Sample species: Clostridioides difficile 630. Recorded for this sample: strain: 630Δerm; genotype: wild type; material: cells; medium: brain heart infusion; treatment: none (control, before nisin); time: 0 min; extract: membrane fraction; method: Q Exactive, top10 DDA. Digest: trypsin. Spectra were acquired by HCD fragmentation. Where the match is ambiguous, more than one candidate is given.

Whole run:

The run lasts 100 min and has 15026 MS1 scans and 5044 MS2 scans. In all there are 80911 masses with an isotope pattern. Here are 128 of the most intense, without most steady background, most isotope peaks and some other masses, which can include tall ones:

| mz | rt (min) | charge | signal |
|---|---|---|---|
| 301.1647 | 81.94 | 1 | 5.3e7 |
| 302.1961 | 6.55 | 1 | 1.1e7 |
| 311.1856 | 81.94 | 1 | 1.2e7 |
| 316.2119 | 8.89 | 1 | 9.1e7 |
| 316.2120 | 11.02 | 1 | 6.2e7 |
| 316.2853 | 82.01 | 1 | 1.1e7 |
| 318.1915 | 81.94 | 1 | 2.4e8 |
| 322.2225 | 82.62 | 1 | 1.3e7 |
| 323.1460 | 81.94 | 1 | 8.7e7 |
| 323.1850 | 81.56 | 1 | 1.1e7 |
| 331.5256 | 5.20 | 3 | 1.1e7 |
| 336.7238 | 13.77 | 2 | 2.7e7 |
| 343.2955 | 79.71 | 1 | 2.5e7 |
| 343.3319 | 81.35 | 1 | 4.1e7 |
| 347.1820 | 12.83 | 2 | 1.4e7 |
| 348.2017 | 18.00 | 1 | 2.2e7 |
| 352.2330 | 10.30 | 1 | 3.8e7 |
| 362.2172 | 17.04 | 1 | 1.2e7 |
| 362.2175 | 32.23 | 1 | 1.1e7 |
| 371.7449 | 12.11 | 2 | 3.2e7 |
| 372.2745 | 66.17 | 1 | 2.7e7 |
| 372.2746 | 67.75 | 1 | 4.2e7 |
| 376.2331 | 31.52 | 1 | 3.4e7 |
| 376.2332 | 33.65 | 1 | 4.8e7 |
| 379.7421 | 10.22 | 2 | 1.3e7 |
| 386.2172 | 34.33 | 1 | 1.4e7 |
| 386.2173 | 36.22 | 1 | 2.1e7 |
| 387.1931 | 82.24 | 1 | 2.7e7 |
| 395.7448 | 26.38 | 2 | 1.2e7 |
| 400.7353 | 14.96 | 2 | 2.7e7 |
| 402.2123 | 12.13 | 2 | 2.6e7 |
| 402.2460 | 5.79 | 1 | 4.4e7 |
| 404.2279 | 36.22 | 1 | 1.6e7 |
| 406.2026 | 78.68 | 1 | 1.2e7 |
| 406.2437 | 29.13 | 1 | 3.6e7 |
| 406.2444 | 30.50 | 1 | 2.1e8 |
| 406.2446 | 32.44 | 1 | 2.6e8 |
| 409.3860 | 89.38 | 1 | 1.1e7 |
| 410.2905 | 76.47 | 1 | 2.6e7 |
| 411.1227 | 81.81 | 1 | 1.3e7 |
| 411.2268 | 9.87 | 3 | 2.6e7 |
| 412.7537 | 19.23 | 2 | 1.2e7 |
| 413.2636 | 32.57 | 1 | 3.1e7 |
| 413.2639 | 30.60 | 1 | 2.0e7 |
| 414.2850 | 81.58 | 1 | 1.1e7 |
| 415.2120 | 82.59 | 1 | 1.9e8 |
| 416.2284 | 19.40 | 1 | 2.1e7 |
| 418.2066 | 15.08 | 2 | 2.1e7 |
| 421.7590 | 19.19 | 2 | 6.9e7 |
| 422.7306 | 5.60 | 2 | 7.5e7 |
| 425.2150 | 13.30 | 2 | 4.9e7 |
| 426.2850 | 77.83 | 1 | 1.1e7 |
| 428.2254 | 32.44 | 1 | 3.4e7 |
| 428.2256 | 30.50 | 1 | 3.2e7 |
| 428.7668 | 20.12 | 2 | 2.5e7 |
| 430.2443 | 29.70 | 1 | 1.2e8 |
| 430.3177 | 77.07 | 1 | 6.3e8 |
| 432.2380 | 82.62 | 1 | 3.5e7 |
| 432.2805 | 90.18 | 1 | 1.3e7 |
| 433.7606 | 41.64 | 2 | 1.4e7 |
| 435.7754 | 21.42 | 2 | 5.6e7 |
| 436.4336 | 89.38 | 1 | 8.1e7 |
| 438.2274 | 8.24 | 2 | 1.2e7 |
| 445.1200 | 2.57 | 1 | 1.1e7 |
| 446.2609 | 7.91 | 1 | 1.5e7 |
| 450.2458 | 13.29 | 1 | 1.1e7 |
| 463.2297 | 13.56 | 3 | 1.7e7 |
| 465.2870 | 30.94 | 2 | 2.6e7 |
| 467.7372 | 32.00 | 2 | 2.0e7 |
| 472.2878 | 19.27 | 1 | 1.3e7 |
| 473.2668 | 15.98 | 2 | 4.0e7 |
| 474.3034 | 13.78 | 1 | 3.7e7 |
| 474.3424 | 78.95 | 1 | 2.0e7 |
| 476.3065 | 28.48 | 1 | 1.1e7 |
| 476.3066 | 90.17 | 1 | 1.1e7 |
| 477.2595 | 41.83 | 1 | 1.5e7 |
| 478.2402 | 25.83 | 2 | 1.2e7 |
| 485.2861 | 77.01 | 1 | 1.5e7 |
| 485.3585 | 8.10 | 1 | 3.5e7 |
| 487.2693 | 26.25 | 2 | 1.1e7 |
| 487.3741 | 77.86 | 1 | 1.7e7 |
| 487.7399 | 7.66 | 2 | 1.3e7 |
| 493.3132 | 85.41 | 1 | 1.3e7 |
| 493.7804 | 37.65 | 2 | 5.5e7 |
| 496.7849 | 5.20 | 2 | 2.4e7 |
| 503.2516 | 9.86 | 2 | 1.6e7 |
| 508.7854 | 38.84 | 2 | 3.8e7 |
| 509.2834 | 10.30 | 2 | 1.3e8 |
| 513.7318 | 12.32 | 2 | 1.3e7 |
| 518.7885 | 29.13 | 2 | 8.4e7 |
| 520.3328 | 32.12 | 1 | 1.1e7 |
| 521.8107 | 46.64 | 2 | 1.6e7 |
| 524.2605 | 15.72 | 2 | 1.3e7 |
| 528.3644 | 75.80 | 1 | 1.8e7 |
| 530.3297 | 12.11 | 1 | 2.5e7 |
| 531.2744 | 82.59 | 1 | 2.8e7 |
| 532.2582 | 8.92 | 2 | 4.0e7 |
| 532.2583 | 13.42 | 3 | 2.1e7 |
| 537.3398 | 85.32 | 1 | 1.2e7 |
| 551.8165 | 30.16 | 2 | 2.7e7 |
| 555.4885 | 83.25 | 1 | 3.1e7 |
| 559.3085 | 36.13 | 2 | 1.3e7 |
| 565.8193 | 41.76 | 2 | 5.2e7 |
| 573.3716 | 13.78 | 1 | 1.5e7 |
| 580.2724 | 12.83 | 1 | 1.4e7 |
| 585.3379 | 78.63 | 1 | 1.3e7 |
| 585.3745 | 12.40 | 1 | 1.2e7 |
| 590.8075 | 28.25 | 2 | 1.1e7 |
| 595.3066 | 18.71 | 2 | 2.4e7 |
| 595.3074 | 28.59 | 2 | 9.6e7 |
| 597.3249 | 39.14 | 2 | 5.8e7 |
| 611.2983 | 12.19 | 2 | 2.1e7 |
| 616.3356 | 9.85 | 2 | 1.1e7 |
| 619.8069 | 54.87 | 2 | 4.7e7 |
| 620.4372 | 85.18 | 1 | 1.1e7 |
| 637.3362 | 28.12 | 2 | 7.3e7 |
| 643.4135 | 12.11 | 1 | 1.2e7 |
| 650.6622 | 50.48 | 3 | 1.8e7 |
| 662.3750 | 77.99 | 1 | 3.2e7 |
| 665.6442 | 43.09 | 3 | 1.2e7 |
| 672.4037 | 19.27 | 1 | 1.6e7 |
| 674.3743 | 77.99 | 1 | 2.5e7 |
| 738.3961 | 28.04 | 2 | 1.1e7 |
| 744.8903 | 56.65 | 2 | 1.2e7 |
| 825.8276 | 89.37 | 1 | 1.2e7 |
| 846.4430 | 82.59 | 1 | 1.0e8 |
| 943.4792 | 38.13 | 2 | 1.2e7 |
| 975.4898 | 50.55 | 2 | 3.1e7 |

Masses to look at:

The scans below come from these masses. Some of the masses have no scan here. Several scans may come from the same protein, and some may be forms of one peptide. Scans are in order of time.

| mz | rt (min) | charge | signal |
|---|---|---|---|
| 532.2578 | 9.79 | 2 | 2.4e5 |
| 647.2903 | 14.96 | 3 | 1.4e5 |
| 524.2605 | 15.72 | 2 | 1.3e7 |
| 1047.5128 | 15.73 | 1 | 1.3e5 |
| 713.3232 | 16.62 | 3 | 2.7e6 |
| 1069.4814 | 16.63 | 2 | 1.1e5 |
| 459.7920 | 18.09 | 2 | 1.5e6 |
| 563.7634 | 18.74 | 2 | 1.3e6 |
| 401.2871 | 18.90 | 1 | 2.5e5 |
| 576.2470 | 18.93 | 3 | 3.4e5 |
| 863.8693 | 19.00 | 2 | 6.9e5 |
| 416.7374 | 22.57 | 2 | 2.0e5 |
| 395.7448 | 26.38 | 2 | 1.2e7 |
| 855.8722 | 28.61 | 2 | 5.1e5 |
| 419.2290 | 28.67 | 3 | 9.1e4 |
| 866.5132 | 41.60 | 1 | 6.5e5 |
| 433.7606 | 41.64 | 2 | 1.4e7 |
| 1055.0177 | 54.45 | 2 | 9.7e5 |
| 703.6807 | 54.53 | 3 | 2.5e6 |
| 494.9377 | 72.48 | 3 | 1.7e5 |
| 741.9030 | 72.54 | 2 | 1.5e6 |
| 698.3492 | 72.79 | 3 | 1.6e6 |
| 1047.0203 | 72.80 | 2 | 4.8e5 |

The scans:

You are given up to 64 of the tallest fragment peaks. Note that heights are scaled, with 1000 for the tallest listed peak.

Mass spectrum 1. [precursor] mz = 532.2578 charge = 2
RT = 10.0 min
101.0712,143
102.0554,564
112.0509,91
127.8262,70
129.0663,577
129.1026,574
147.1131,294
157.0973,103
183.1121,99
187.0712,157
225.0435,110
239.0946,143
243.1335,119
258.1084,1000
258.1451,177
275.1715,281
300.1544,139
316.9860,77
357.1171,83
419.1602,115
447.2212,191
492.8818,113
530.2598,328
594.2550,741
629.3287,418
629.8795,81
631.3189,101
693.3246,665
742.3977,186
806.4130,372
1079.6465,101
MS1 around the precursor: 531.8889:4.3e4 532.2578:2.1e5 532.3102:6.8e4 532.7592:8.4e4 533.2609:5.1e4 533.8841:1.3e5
Peak labels: 147.1131 y1 +K, 275.1715 y2 +Q, 447.2212 y4 +GD, 594.2550 y5 +M[+15.9949], 693.3246 y6 +V, 806.4130 y7 +L, 129.0663 b2 +AG, 258.1084 b3 +E, 129.1026 y1-18, 258.1451 y2-17, 530.2598 y5-64, 629.3287 y6-64, 101.0712 a2, 187.0712 int(GE), 243.1335 int(EL), 300.1544 int(GEL), 419.1602 int(VM[+15.9949]GD), 102.0554 imm(E)
Sequences that fit:
1) AGELVM[+15.9949]GDQK, very high

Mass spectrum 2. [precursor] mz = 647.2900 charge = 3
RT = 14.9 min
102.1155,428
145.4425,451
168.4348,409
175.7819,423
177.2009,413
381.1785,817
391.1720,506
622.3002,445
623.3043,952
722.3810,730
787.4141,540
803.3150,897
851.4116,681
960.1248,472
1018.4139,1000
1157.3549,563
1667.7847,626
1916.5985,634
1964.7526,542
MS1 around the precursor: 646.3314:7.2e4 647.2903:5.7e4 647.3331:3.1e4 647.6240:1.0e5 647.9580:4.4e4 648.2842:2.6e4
Peak labels: 381.1785 y3 +M[+15.9949]SK, 623.3043 y5 +IE, 722.3810 y6 +V, 851.4116 y7 +E, 803.3150 b7, 1018.4139 b9 +TN, 787.4141 y7-64
Sequences that fit:
1) GREDESETNAEVIEM[+15.9949]SK, high

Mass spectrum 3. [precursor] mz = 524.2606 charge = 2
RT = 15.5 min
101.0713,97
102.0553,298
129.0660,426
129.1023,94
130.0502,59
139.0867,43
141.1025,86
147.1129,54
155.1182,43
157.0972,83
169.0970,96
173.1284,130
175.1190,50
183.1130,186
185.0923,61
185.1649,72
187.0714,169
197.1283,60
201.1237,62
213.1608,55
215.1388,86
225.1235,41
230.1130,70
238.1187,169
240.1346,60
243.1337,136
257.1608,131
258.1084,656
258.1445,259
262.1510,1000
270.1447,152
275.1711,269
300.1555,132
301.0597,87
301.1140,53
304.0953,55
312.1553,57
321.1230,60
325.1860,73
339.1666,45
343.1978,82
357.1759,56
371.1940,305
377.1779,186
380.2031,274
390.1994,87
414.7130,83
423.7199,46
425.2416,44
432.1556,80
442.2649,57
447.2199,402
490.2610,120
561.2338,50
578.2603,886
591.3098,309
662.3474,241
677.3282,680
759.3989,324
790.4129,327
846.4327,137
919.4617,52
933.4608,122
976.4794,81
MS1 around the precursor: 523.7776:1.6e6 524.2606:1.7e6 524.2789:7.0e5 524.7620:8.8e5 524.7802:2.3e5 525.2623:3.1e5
Relative to scan 1, the neutral mass is about 15.99 Da lighter. Shared peaks include scan 1's b2, b3, y1, y2 and y4. Shifted by that mass: scan 1's y5 to 578.2603, y6 to 677.3282, y7 to 790.4129.
Peak labels: 147.1129 y1 +K, 275.1711 y2 +Q, 390.1994 y3 +D, 447.2199 y4 +G, 578.2603 y5 +M, 677.3282 y6 +V, 339.1666 y6^2, 790.4129 y7 +L, 919.4617 y8 +E, 976.4794 y9 +G, 129.0660 b2 +AG, 258.1084 b3 +E, 371.1940 b4 +L, 129.1023 y1-18, 257.1608 y2-18, 258.1445 y2-17, 561.2338 y5-17, 101.0713 a2, 230.1130 a3, 343.1978 a4, 185.1649 int(LV-28), 187.0714 int(GE), 213.1608 int(LV), 215.1388 int(EL-28), 225.1235 int(EL-18), 243.1337 int(EL), 300.1555 int(GEL), 301.1140 int(GDQ), 304.0953 int(MGD), 432.1556 int(MGDQ), 102.0553 imm(E)
Sequences that fit:
1) AGELVMGDQK, very high

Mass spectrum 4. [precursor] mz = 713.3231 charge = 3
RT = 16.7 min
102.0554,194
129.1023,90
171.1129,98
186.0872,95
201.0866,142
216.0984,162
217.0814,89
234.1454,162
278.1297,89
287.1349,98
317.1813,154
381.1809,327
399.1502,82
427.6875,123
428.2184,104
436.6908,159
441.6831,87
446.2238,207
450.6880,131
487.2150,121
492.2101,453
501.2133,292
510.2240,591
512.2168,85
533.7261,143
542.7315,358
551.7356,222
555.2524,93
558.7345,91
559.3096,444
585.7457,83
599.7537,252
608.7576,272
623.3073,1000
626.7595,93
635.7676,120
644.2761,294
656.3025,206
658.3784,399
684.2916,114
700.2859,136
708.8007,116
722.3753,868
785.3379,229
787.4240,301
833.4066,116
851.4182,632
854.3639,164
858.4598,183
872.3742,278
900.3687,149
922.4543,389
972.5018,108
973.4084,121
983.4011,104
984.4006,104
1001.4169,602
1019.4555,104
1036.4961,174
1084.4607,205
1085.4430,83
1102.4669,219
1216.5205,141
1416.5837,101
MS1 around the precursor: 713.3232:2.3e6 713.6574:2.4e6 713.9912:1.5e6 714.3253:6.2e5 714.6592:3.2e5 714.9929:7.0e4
Against scan 2, the neutral mass is about 198.10 Da heavier. Recurring here: that scan's y3, y5, y6 and y7. Moved by the same mass: that scan's b7 to 1001.4169 (b9 here).
Peak labels: 234.1454 y2 +SK, 381.1809 y3 +M[+15.9949], 510.2240 y4 +E, 623.3073 y5 +I, 722.3753 y6 +V, 851.4182 y7 +E, 922.4543 y8 +A, 1036.4961 y9 +N, 656.3025 b6, 785.3379 b7 +E, 872.3742 b8 +S, 436.6908 b8^2, 1001.4169 b9 +E, 501.2133 b9^2, 1102.4669 b10 +T, 551.7356 b10^2, 608.7576 b11^2 +N, 644.2761 b12^2 +A, 1416.5837 b13 +E, 708.8007 b13^2, 129.1023 y1-18, 317.1813 y3-64, 446.2238 y4-64, 492.2101 y4-18, 559.3096 y5-64, 658.3784 y6-64, 787.4240 y7-64, 833.4066 y7-18, 858.4598 y8-64, 972.5018 y9-64, 854.3639 b8-18, 427.6875 b8-18^2, 983.4011 b9-18, 984.4006 b9-17, 1084.4607 b10-18, 1085.4430 b10-17, 542.7315 b10-18^2, 599.7537 b11-18^2, 635.7676 b12-17^2, 700.2859 b13-17^2, 171.1129 a2, 186.0872 int(NA), 201.0866 int(AE), 216.0984 int(TN), 217.0814 int(ES), 287.1349 int(TNA), 555.2524 int(PGRED), 684.2916 int(PGREDE), 102.0554 imm(E)
Sequences that fit:
1) TPGREDESETNAEVIEM[+15.9949]SK, very high

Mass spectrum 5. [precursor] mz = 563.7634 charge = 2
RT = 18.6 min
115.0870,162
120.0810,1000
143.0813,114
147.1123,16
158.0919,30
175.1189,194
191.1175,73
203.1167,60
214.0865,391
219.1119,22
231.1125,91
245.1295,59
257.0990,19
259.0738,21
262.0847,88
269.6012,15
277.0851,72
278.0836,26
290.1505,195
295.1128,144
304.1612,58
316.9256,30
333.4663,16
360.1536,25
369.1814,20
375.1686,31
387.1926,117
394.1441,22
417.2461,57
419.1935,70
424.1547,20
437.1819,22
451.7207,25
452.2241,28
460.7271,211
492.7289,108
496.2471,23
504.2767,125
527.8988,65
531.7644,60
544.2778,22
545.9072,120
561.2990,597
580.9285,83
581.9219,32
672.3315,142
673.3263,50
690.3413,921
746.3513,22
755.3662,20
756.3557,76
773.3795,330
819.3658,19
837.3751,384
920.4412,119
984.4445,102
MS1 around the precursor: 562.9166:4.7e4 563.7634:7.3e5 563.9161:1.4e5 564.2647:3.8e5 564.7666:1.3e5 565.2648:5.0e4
Peak labels: 175.1189 y1 +R, 304.1612 y2 +E, 417.2461 y3 +L, 504.2767 y4 +S, 561.2990 y5 +G, 690.3413 y6 +E, 837.3751 y7 +M[+15.9949], 419.1935 y7^2, 984.4445 y8 +F, 492.7289 y8^2, 143.0813 b2 +AA, 290.1505 b3 +F, 437.1819 b4 +M[+15.9949], 158.0919 y1-17, 544.2778 y5-17, 672.3315 y6-18, 773.3795 y7-64, 819.3658 y7-18, 387.1926 y7-64^2, 920.4412 y8-64, 460.7271 y8-64^2, 115.0870 a2, 531.7644 precursor-64^2, 191.1175 int(AF-28), 219.1119 int(AF), 259.0738 int(M[+15.9949]E-18), 277.0851 int(M[+15.9949]E), 295.1128 int(FM[+15.9949]), 424.1547 int(FM[+15.9949]E), 120.0810 imm(F)
Sequences that fit:
1) AAFM[+15.9949]EGSLER, very high

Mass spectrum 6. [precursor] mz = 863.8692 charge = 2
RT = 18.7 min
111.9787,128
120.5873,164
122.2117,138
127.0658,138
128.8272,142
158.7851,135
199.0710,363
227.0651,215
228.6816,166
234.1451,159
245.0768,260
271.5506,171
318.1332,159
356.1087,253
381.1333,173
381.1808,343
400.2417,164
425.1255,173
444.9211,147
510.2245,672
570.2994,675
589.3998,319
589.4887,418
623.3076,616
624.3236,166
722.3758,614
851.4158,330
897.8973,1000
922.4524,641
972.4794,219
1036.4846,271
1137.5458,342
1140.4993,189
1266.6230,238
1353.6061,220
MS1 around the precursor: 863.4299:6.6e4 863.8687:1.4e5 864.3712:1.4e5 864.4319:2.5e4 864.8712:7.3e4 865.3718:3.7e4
Compared with scan 2, this peptide measures about 213.12 Da lighter. The peaks in common include that scan's y3, y5, y6 and y7.
Peak labels: 234.1451 y2 +SK, 381.1808 y3 +M[+15.9949], 510.2245 y4 +E, 623.3076 y5 +I, 722.3758 y6 +V, 851.4158 y7 +E, 922.4524 y8 +A, 1137.5458 y10 +TN, 245.0768 b2 +ED, 227.0651 b2-18, 356.1087 b3-18
Sequences that fit:
1) EDESETNAEVIEM[+15.9949]SK, very high

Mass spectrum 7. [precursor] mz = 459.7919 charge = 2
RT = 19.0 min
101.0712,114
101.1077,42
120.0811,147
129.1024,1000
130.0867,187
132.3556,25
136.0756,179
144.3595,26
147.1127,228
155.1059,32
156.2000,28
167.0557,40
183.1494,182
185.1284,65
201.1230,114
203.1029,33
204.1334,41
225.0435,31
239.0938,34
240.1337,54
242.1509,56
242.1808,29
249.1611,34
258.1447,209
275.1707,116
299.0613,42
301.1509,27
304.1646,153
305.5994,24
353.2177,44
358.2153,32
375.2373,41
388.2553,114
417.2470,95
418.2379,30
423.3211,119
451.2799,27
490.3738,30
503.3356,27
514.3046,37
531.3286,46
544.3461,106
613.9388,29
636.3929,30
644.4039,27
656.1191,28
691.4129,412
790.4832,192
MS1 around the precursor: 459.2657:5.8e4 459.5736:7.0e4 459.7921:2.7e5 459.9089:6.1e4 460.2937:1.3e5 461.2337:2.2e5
Peak labels: 147.1127 y1 +K, 275.1707 y2 +Q, 388.2553 y3 +L, 544.3461 y5 +GV, 691.4129 y6 +F, 790.4832 y7 +V, 375.2373 b3 +KVF, 531.3286 b5 +GV, 129.1024 y1-18, 130.0867 y1-17, 258.1447 y2-17, 358.2153 b3-17, 514.3046 b5-17, 101.1077 a1, 503.3356 a5, 451.2799 precursor-17^2, 242.1509 int(LQ), 304.1646 int(VFG), 417.2470 int(FGVL), 101.0712 imm(Q), 120.0811 imm(F)
Sequences that fit:
1) KVFGVLQK, very high

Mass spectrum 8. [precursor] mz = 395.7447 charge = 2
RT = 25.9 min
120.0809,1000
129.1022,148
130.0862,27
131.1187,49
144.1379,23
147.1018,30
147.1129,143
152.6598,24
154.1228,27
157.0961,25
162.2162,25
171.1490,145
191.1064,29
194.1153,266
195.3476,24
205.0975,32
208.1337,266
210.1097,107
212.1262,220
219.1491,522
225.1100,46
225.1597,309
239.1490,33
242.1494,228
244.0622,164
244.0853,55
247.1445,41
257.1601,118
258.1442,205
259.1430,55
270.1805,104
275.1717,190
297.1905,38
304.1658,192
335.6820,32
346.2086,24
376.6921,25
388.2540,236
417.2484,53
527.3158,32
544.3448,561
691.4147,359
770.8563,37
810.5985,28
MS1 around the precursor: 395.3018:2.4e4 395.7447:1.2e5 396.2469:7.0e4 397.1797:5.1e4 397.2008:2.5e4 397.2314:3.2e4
Against scan 7, this peptide measures about 128.09 Da lighter. Recurring here: scan 7's y1, y2, y3, y5 and y6. Moved by the same mass: scan 7's b3 to 247.1445 (b2 here).
Peak labels: 147.1129 y1 +K, 275.1717 y2 +Q, 388.2540 y3 +L, 544.3448 y5 +GV, 691.4147 y6 +F, 346.2086 y6^2, 247.1445 b2 +VF, 304.1658 b3 +G, 129.1022 y1-18, 130.0862 y1-17, 257.1601 y2-18, 258.1442 y2-17, 527.3158 y5-17, 219.1491 a2, 157.0961 int(GV), 205.0975 int(FG), 242.1494 int(LQ), 270.1805 int(GVL), 417.2484 int(FGVL), 120.0809 imm(F)
Sequences that fit:
1) VFGVLQK, very high

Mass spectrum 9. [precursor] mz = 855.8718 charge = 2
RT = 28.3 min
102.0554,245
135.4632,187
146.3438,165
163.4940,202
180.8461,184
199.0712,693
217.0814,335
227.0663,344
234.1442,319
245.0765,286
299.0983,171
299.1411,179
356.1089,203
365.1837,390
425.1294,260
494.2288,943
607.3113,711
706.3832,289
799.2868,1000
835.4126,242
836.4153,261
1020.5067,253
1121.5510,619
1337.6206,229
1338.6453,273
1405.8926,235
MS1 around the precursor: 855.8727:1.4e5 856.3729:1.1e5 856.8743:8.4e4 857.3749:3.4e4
Compared with scan 6, this peptide measures about 15.99 Da lighter. The peaks in common include scan 6's b2 and y2. Shifted by that mass: scan 6's y3 to 365.1837, y4 to 494.2288, y5 to 607.3113, y6 to 706.3832, y7 to 835.4126.
Peak labels: 234.1442 y2 +SK, 365.1837 y3 +M, 494.2288 y4 +E, 607.3113 y5 +I, 706.3832 y6 +V, 835.4126 y7 +E, 1020.5067 y9 +NA, 1121.5510 y10 +T, 1337.6206 y12 +SE, 245.0765 b2 +ED, 227.0663 b2-18, 356.1089 b3-18, 102.0554 a1, 217.0814 a2, 836.4153 y7 isotope
Sequences that fit:
1) EDESETNAEVIEMSK, very high

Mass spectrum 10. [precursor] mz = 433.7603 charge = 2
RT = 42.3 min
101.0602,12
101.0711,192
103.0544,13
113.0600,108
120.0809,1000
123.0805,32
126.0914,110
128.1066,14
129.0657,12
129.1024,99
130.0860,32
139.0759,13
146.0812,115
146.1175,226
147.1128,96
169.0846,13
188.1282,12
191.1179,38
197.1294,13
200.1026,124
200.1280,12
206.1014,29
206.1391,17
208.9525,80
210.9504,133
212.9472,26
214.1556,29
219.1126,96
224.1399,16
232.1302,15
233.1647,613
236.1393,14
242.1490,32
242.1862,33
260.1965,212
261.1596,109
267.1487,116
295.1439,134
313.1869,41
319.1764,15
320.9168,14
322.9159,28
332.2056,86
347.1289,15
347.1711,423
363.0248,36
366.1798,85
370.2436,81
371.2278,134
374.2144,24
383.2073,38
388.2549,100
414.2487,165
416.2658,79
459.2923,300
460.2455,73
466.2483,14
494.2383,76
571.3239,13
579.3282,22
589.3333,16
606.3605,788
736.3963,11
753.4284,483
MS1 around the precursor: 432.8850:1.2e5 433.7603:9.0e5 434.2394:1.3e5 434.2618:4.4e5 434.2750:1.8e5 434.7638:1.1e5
Peak labels: 147.1128 y1 +K, 260.1965 y2 +L, 388.2549 y3 +Q, 459.2923 y4 +A, 606.3605 y5 +F, 753.4284 y6 +F, 261.1596 b2 +IF, 129.1024 y1-18, 130.0860 y1-17, 242.1862 y2-18, 370.2436 y3-18, 371.2278 y3-17, 589.3333 y5-17, 736.3963 y6-17, 233.1647 a2, 191.1179 int(FA-28), 200.1026 int(AQ), 214.1556 int(QL-28), 219.1126 int(FA), 242.1490 int(QL), 267.1487 int(FF-28), 295.1439 int(FF), 313.1869 int(AQL), 347.1711 int(FAQ), 366.1798 int(FFA), 494.2383 int(FFAQ), 101.0711 imm(Q), 120.0809 imm(F)
Sequences that fit:
1) IFFAQLK, very high

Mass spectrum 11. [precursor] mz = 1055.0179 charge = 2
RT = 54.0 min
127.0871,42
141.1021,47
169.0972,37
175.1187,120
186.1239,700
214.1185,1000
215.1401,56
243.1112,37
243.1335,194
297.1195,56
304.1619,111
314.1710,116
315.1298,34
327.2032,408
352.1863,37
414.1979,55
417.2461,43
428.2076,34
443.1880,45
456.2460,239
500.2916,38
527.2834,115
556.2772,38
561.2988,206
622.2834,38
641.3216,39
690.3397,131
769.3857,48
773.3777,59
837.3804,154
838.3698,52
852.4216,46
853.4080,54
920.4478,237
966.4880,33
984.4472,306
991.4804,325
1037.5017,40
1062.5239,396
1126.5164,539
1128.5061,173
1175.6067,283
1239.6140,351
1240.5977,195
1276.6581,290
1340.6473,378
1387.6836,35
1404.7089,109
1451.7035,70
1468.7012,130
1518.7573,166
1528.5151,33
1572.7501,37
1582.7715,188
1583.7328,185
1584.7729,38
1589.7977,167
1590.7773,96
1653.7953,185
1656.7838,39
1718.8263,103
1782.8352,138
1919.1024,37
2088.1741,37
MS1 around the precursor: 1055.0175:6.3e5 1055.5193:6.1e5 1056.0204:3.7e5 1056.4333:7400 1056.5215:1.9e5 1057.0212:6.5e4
Compared with scan 5, the neutral mass is about 982.51 Da heavier. The peaks in common include scan 5's y1, y2, y3, y5, y6, y7 and y8.
Peak labels: 175.1187 y1 +R, 304.1619 y2 +E, 417.2461 y3 +L, 561.2988 y5 +GS, 690.3397 y6 +E, 837.3804 y7 +M[+15.9949], 984.4472 y8 +F, 1126.5164 y10 +AA, 1239.6140 y11 +L, 1340.6473 y12 +T, 1468.7012 y13 +Q, 1582.7715 y14 +N, 1653.7953 y15 +A, 1782.8352 y16 +E, 214.1185 b2 +NV, 327.2032 b3 +I, 456.2460 b4 +E, 527.2834 b5 +A, 641.3216 b6 +N, 769.3857 b7 +Q, 773.3777 y7-64, 920.4478 y8-64, 991.4804 y9-64, 1062.5239 y10-64, 1175.6067 y11-64, 1276.6581 y12-64, 1404.7089 y13-64, 1518.7573 y14-64, 1589.7977 y15-64, 1718.8263 y16-64, 852.4216 b8-18, 853.4080 b8-17, 966.4880 b9-17, 186.1239 a2, 215.1401 int(TL), 243.1112 int(NQ), 243.1335 int(IE), 297.1195 int(EAN-18), 314.1710 int(IEA), 315.1298 int(EAN), 443.1880 int(EANQ)
Sequences that fit:
1) NVIEANQTLAAFM[+15.9949]EGSLER, very high

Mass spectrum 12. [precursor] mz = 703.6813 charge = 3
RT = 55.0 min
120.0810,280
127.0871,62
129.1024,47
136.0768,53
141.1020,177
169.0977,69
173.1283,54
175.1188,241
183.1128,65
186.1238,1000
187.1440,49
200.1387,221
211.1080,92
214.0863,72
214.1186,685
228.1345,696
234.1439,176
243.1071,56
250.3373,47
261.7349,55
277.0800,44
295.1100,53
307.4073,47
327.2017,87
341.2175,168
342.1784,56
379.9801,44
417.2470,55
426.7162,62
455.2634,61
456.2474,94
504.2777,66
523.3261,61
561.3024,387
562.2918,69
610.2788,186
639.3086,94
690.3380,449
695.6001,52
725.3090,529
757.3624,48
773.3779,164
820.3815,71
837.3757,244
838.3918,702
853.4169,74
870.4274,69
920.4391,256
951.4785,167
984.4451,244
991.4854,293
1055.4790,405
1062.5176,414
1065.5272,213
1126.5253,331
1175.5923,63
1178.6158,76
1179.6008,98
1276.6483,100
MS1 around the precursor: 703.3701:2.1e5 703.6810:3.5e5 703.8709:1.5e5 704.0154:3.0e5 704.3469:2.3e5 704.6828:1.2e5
Same neutral mass as scan 11, in a different charge state. Recurring here: scan 11's b4, y1, y3, y5, y6, y7, y8 and y10.
Peak labels: 175.1188 y1 +R, 417.2470 y3 +LE, 504.2777 y4 +S, 561.3024 y5 +G, 690.3380 y6 +E, 837.3757 y7 +M[+15.9949], 984.4451 y8 +F, 1055.4790 y9 +A, 1126.5253 y10 +A, 214.1186 b2 +NV, 327.2017 b3 +I, 456.2474 b4 +E, 870.4274 b8, 773.3779 y7-64, 991.4854 y9-64, 1062.5176 y10-64, 1276.6483 y12-64, 853.4169 b8-17, 186.1238 a2, 243.1071 int(NQ), 295.1100 int(FM[+15.9949]), 120.0810 imm(F)
Sequences that fit:
1) NVIEANQTLAAFM[+15.9949]EGSLER, very high

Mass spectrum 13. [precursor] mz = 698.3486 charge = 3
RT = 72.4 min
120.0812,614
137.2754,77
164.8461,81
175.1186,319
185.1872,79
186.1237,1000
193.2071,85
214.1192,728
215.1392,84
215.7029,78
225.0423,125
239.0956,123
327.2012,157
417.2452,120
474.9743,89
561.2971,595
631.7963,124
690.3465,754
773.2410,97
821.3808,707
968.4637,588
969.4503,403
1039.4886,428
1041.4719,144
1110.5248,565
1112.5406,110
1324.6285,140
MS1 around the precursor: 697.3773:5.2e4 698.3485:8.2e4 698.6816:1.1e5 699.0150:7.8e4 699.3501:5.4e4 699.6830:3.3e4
Compared with scan 11, this peptide measures about 16.00 Da lighter. The peaks in common include that scan's b2, b3, y1, y3, y5 and y6. Moved by the same mass: scan 11's y7 to 821.3808, y8 to 968.4637, y10 to 1110.5248.
Peak labels: 175.1186 y1 +R, 417.2452 y3 +LE, 561.2971 y5 +GS, 690.3465 y6 +E, 821.3808 y7 +M, 968.4637 y8 +F, 1039.4886 y9 +A, 1110.5248 y10 +A, 214.1192 b2 +NV, 327.2012 b3 +I, 186.1237 a2, 215.1392 int(TL), 120.0812 imm(F)
Sequences that fit:
1) NVIEANQTLAAFMEGSLER, very high

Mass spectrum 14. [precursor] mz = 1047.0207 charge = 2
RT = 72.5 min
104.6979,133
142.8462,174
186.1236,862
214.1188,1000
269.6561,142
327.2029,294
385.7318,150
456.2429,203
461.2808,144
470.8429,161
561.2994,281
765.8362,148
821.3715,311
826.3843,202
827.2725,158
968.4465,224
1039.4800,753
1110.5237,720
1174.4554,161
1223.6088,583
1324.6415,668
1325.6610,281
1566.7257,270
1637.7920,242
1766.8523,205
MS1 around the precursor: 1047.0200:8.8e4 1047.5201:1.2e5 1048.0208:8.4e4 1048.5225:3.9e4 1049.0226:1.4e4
Same neutral mass as scan 13, in a different charge state and at about the same time. Recurring here: that scan's b2, b3, y5, y7, y8, y9 and y10.
Peak labels: 561.2994 y5, 821.3715 y7 +ME, 968.4465 y8 +F, 1039.4800 y9 +A, 1110.5237 y10 +A, 1223.6088 y11 +L, 1324.6415 y12 +T, 1637.7920 y15 +ANQ, 1766.8523 y16 +E, 214.1188 b2 +NV, 327.2029 b3 +I, 456.2429 b4 +E, 186.1236 a2
Sequences that fit:
1) NVIEANQTLAAFMEGSLER, very high

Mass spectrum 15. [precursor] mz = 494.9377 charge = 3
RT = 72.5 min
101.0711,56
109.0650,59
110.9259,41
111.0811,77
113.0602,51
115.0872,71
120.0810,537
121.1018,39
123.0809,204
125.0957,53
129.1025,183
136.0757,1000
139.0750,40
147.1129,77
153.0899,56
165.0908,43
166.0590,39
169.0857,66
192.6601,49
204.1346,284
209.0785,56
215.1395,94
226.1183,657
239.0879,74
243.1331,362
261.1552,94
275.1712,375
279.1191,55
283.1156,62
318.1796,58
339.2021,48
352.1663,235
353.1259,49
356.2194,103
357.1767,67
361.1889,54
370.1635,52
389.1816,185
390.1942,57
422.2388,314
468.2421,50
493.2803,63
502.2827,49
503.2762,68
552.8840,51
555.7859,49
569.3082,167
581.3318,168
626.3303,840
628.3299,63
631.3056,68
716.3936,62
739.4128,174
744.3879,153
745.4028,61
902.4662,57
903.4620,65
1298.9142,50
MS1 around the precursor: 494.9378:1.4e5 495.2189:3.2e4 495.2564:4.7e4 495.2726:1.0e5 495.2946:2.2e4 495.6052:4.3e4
Peak labels: 147.1129 y1 +K, 204.1346 y2 +G, 275.1712 y3 +A, 422.2388 y4 +F, 569.3082 y5 +F, 626.3303 y6 +G, 739.4128 y7 +L, 902.4662 y8 +Y, 243.1331 b2 +IE, 356.2194 b3 +L, 581.3318 b5 +PQ, 744.3879 b6 +Y, 129.1025 y1-18, 555.7859 y10-17^2, 215.1395 a2, 716.3936 a6, 226.1183 int(PQ), 318.1796 int(LGF), 339.2021 int(LPQ), 352.1663 int(GFF), 389.1816 int(PQY), 468.2421 int(ELPQ), 101.0711 imm(Q), 120.0810 imm(F), 136.0757 imm(Y), 903.4620 y8 isotope
Sequences that fit:
1) IELPQYLGFFAGK, very high

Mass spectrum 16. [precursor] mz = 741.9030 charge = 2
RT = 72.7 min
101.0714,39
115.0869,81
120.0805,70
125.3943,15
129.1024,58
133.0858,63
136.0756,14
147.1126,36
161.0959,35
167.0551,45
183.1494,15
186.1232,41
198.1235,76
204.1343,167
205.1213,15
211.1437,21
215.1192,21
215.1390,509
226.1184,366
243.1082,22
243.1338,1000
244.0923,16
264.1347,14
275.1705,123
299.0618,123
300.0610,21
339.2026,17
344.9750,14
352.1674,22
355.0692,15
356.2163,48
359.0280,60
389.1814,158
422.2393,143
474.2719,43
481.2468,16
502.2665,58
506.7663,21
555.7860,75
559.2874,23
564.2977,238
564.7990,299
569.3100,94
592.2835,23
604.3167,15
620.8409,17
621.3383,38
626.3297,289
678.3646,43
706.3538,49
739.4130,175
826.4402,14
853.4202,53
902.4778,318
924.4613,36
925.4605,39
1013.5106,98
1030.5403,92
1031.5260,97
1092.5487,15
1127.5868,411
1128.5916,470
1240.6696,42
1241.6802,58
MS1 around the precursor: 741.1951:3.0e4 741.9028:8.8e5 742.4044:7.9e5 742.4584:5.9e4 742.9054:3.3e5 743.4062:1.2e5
Same neutral mass as scan 15, at another charge and at about the same time. Shared peaks include scan 15's y1, y2, y3, y4, y5, y6, y7 and y8.
Peak labels: 147.1126 y1 +K, 204.1343 y2 +G, 275.1705 y3 +A, 422.2393 y4 +F, 569.3100 y5 +F, 626.3297 y6 +G, 739.4130 y7 +L, 902.4778 y8 +Y, 1030.5403 y9 +Q, 1127.5868 y10 +P, 564.2977 y10^2, 1240.6696 y11 +L, 620.8409 y11^2, 243.1338 b2 +IE, 356.2163 b3 +L, 129.1024 y1-18, 186.1232 y2-18, 1013.5106 y9-17, 555.7860 y10-17^2, 215.1390 a2, 183.1494 int(LP-28), 198.1235 int(PQ-28), 211.1437 int(LP), 226.1184 int(PQ), 339.2026 int(LPQ), 352.1674 int(GFF), 389.1814 int(PQY), 481.2468 int(YLGF), 502.2665 int(LPQY), 559.2874 int(PQYLG), 706.3538 int(PQYLGF), 101.0714 imm(Q), 120.0805 imm(F), 136.0756 imm(Y), 564.7990 y10^2 isotope, 1128.5916 y10 isotope, 1241.6802 y11 isotope
Sequences that fit:
1) IELPQYLGFFAGK, very high

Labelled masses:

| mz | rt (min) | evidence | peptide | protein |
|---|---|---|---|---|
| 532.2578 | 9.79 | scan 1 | AGELVM[+15.9949]GDQK | ptsG-BC |
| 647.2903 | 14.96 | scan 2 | GREDESETNAEVIEM[+15.9949]SK | ptsG-BC |
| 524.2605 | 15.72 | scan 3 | AGELVMGDQK | ptsG-BC |
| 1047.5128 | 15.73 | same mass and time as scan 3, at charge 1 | AGELVMGDQK | ptsG-BC |
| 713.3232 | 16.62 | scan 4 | TPGREDESETNAEVIEM[+15.9949]SK | ptsG-BC |
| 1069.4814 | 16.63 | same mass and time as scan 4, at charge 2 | TPGREDESETNAEVIEM[+15.9949]SK | ptsG-BC |
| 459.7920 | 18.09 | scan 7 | KVFGVLQK | ptsG-BC |
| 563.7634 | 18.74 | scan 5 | AAFM[+15.9949]EGSLER | ptsG-BC |
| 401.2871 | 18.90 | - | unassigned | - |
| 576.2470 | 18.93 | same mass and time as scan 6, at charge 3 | EDESETNAEVIEM[+15.9949]SK | ptsG-BC |
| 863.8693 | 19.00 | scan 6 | EDESETNAEVIEM[+15.9949]SK | ptsG-BC |
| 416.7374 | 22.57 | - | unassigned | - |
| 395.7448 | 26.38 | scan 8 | VFGVLQK | ptsG-BC |
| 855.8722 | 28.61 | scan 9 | EDESETNAEVIEMSK | ptsG-BC |
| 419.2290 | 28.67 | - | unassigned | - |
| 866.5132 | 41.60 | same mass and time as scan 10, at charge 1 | IFFAQLK | ptsG-BC |
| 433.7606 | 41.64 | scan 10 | IFFAQLK | ptsG-BC |
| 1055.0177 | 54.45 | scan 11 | NVIEANQTLAAFM[+15.9949]EGSLER | ptsG-BC |
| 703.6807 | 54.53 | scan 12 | NVIEANQTLAAFM[+15.9949]EGSLER | ptsG-BC |
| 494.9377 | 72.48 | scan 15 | IELPQYLGFFAGK | ptsG-BC |
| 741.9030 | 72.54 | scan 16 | IELPQYLGFFAGK | ptsG-BC |
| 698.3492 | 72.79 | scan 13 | NVIEANQTLAAFMEGSLER | ptsG-BC |
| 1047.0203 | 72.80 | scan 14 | NVIEANQTLAAFMEGSLER | ptsG-BC |

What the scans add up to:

- Scans 1, 2, 3, 4, 5, 6, 7, 8, 9, 10, 11, 12, 13, 14, 15 and 16: 10 peptides of PTS system, glucose-specific IIBC component (ptsG-BC, Q183A0). These scans cover residues 3-10, 153-165, 200-218, 244-260 and 406-424 of its 523 residues.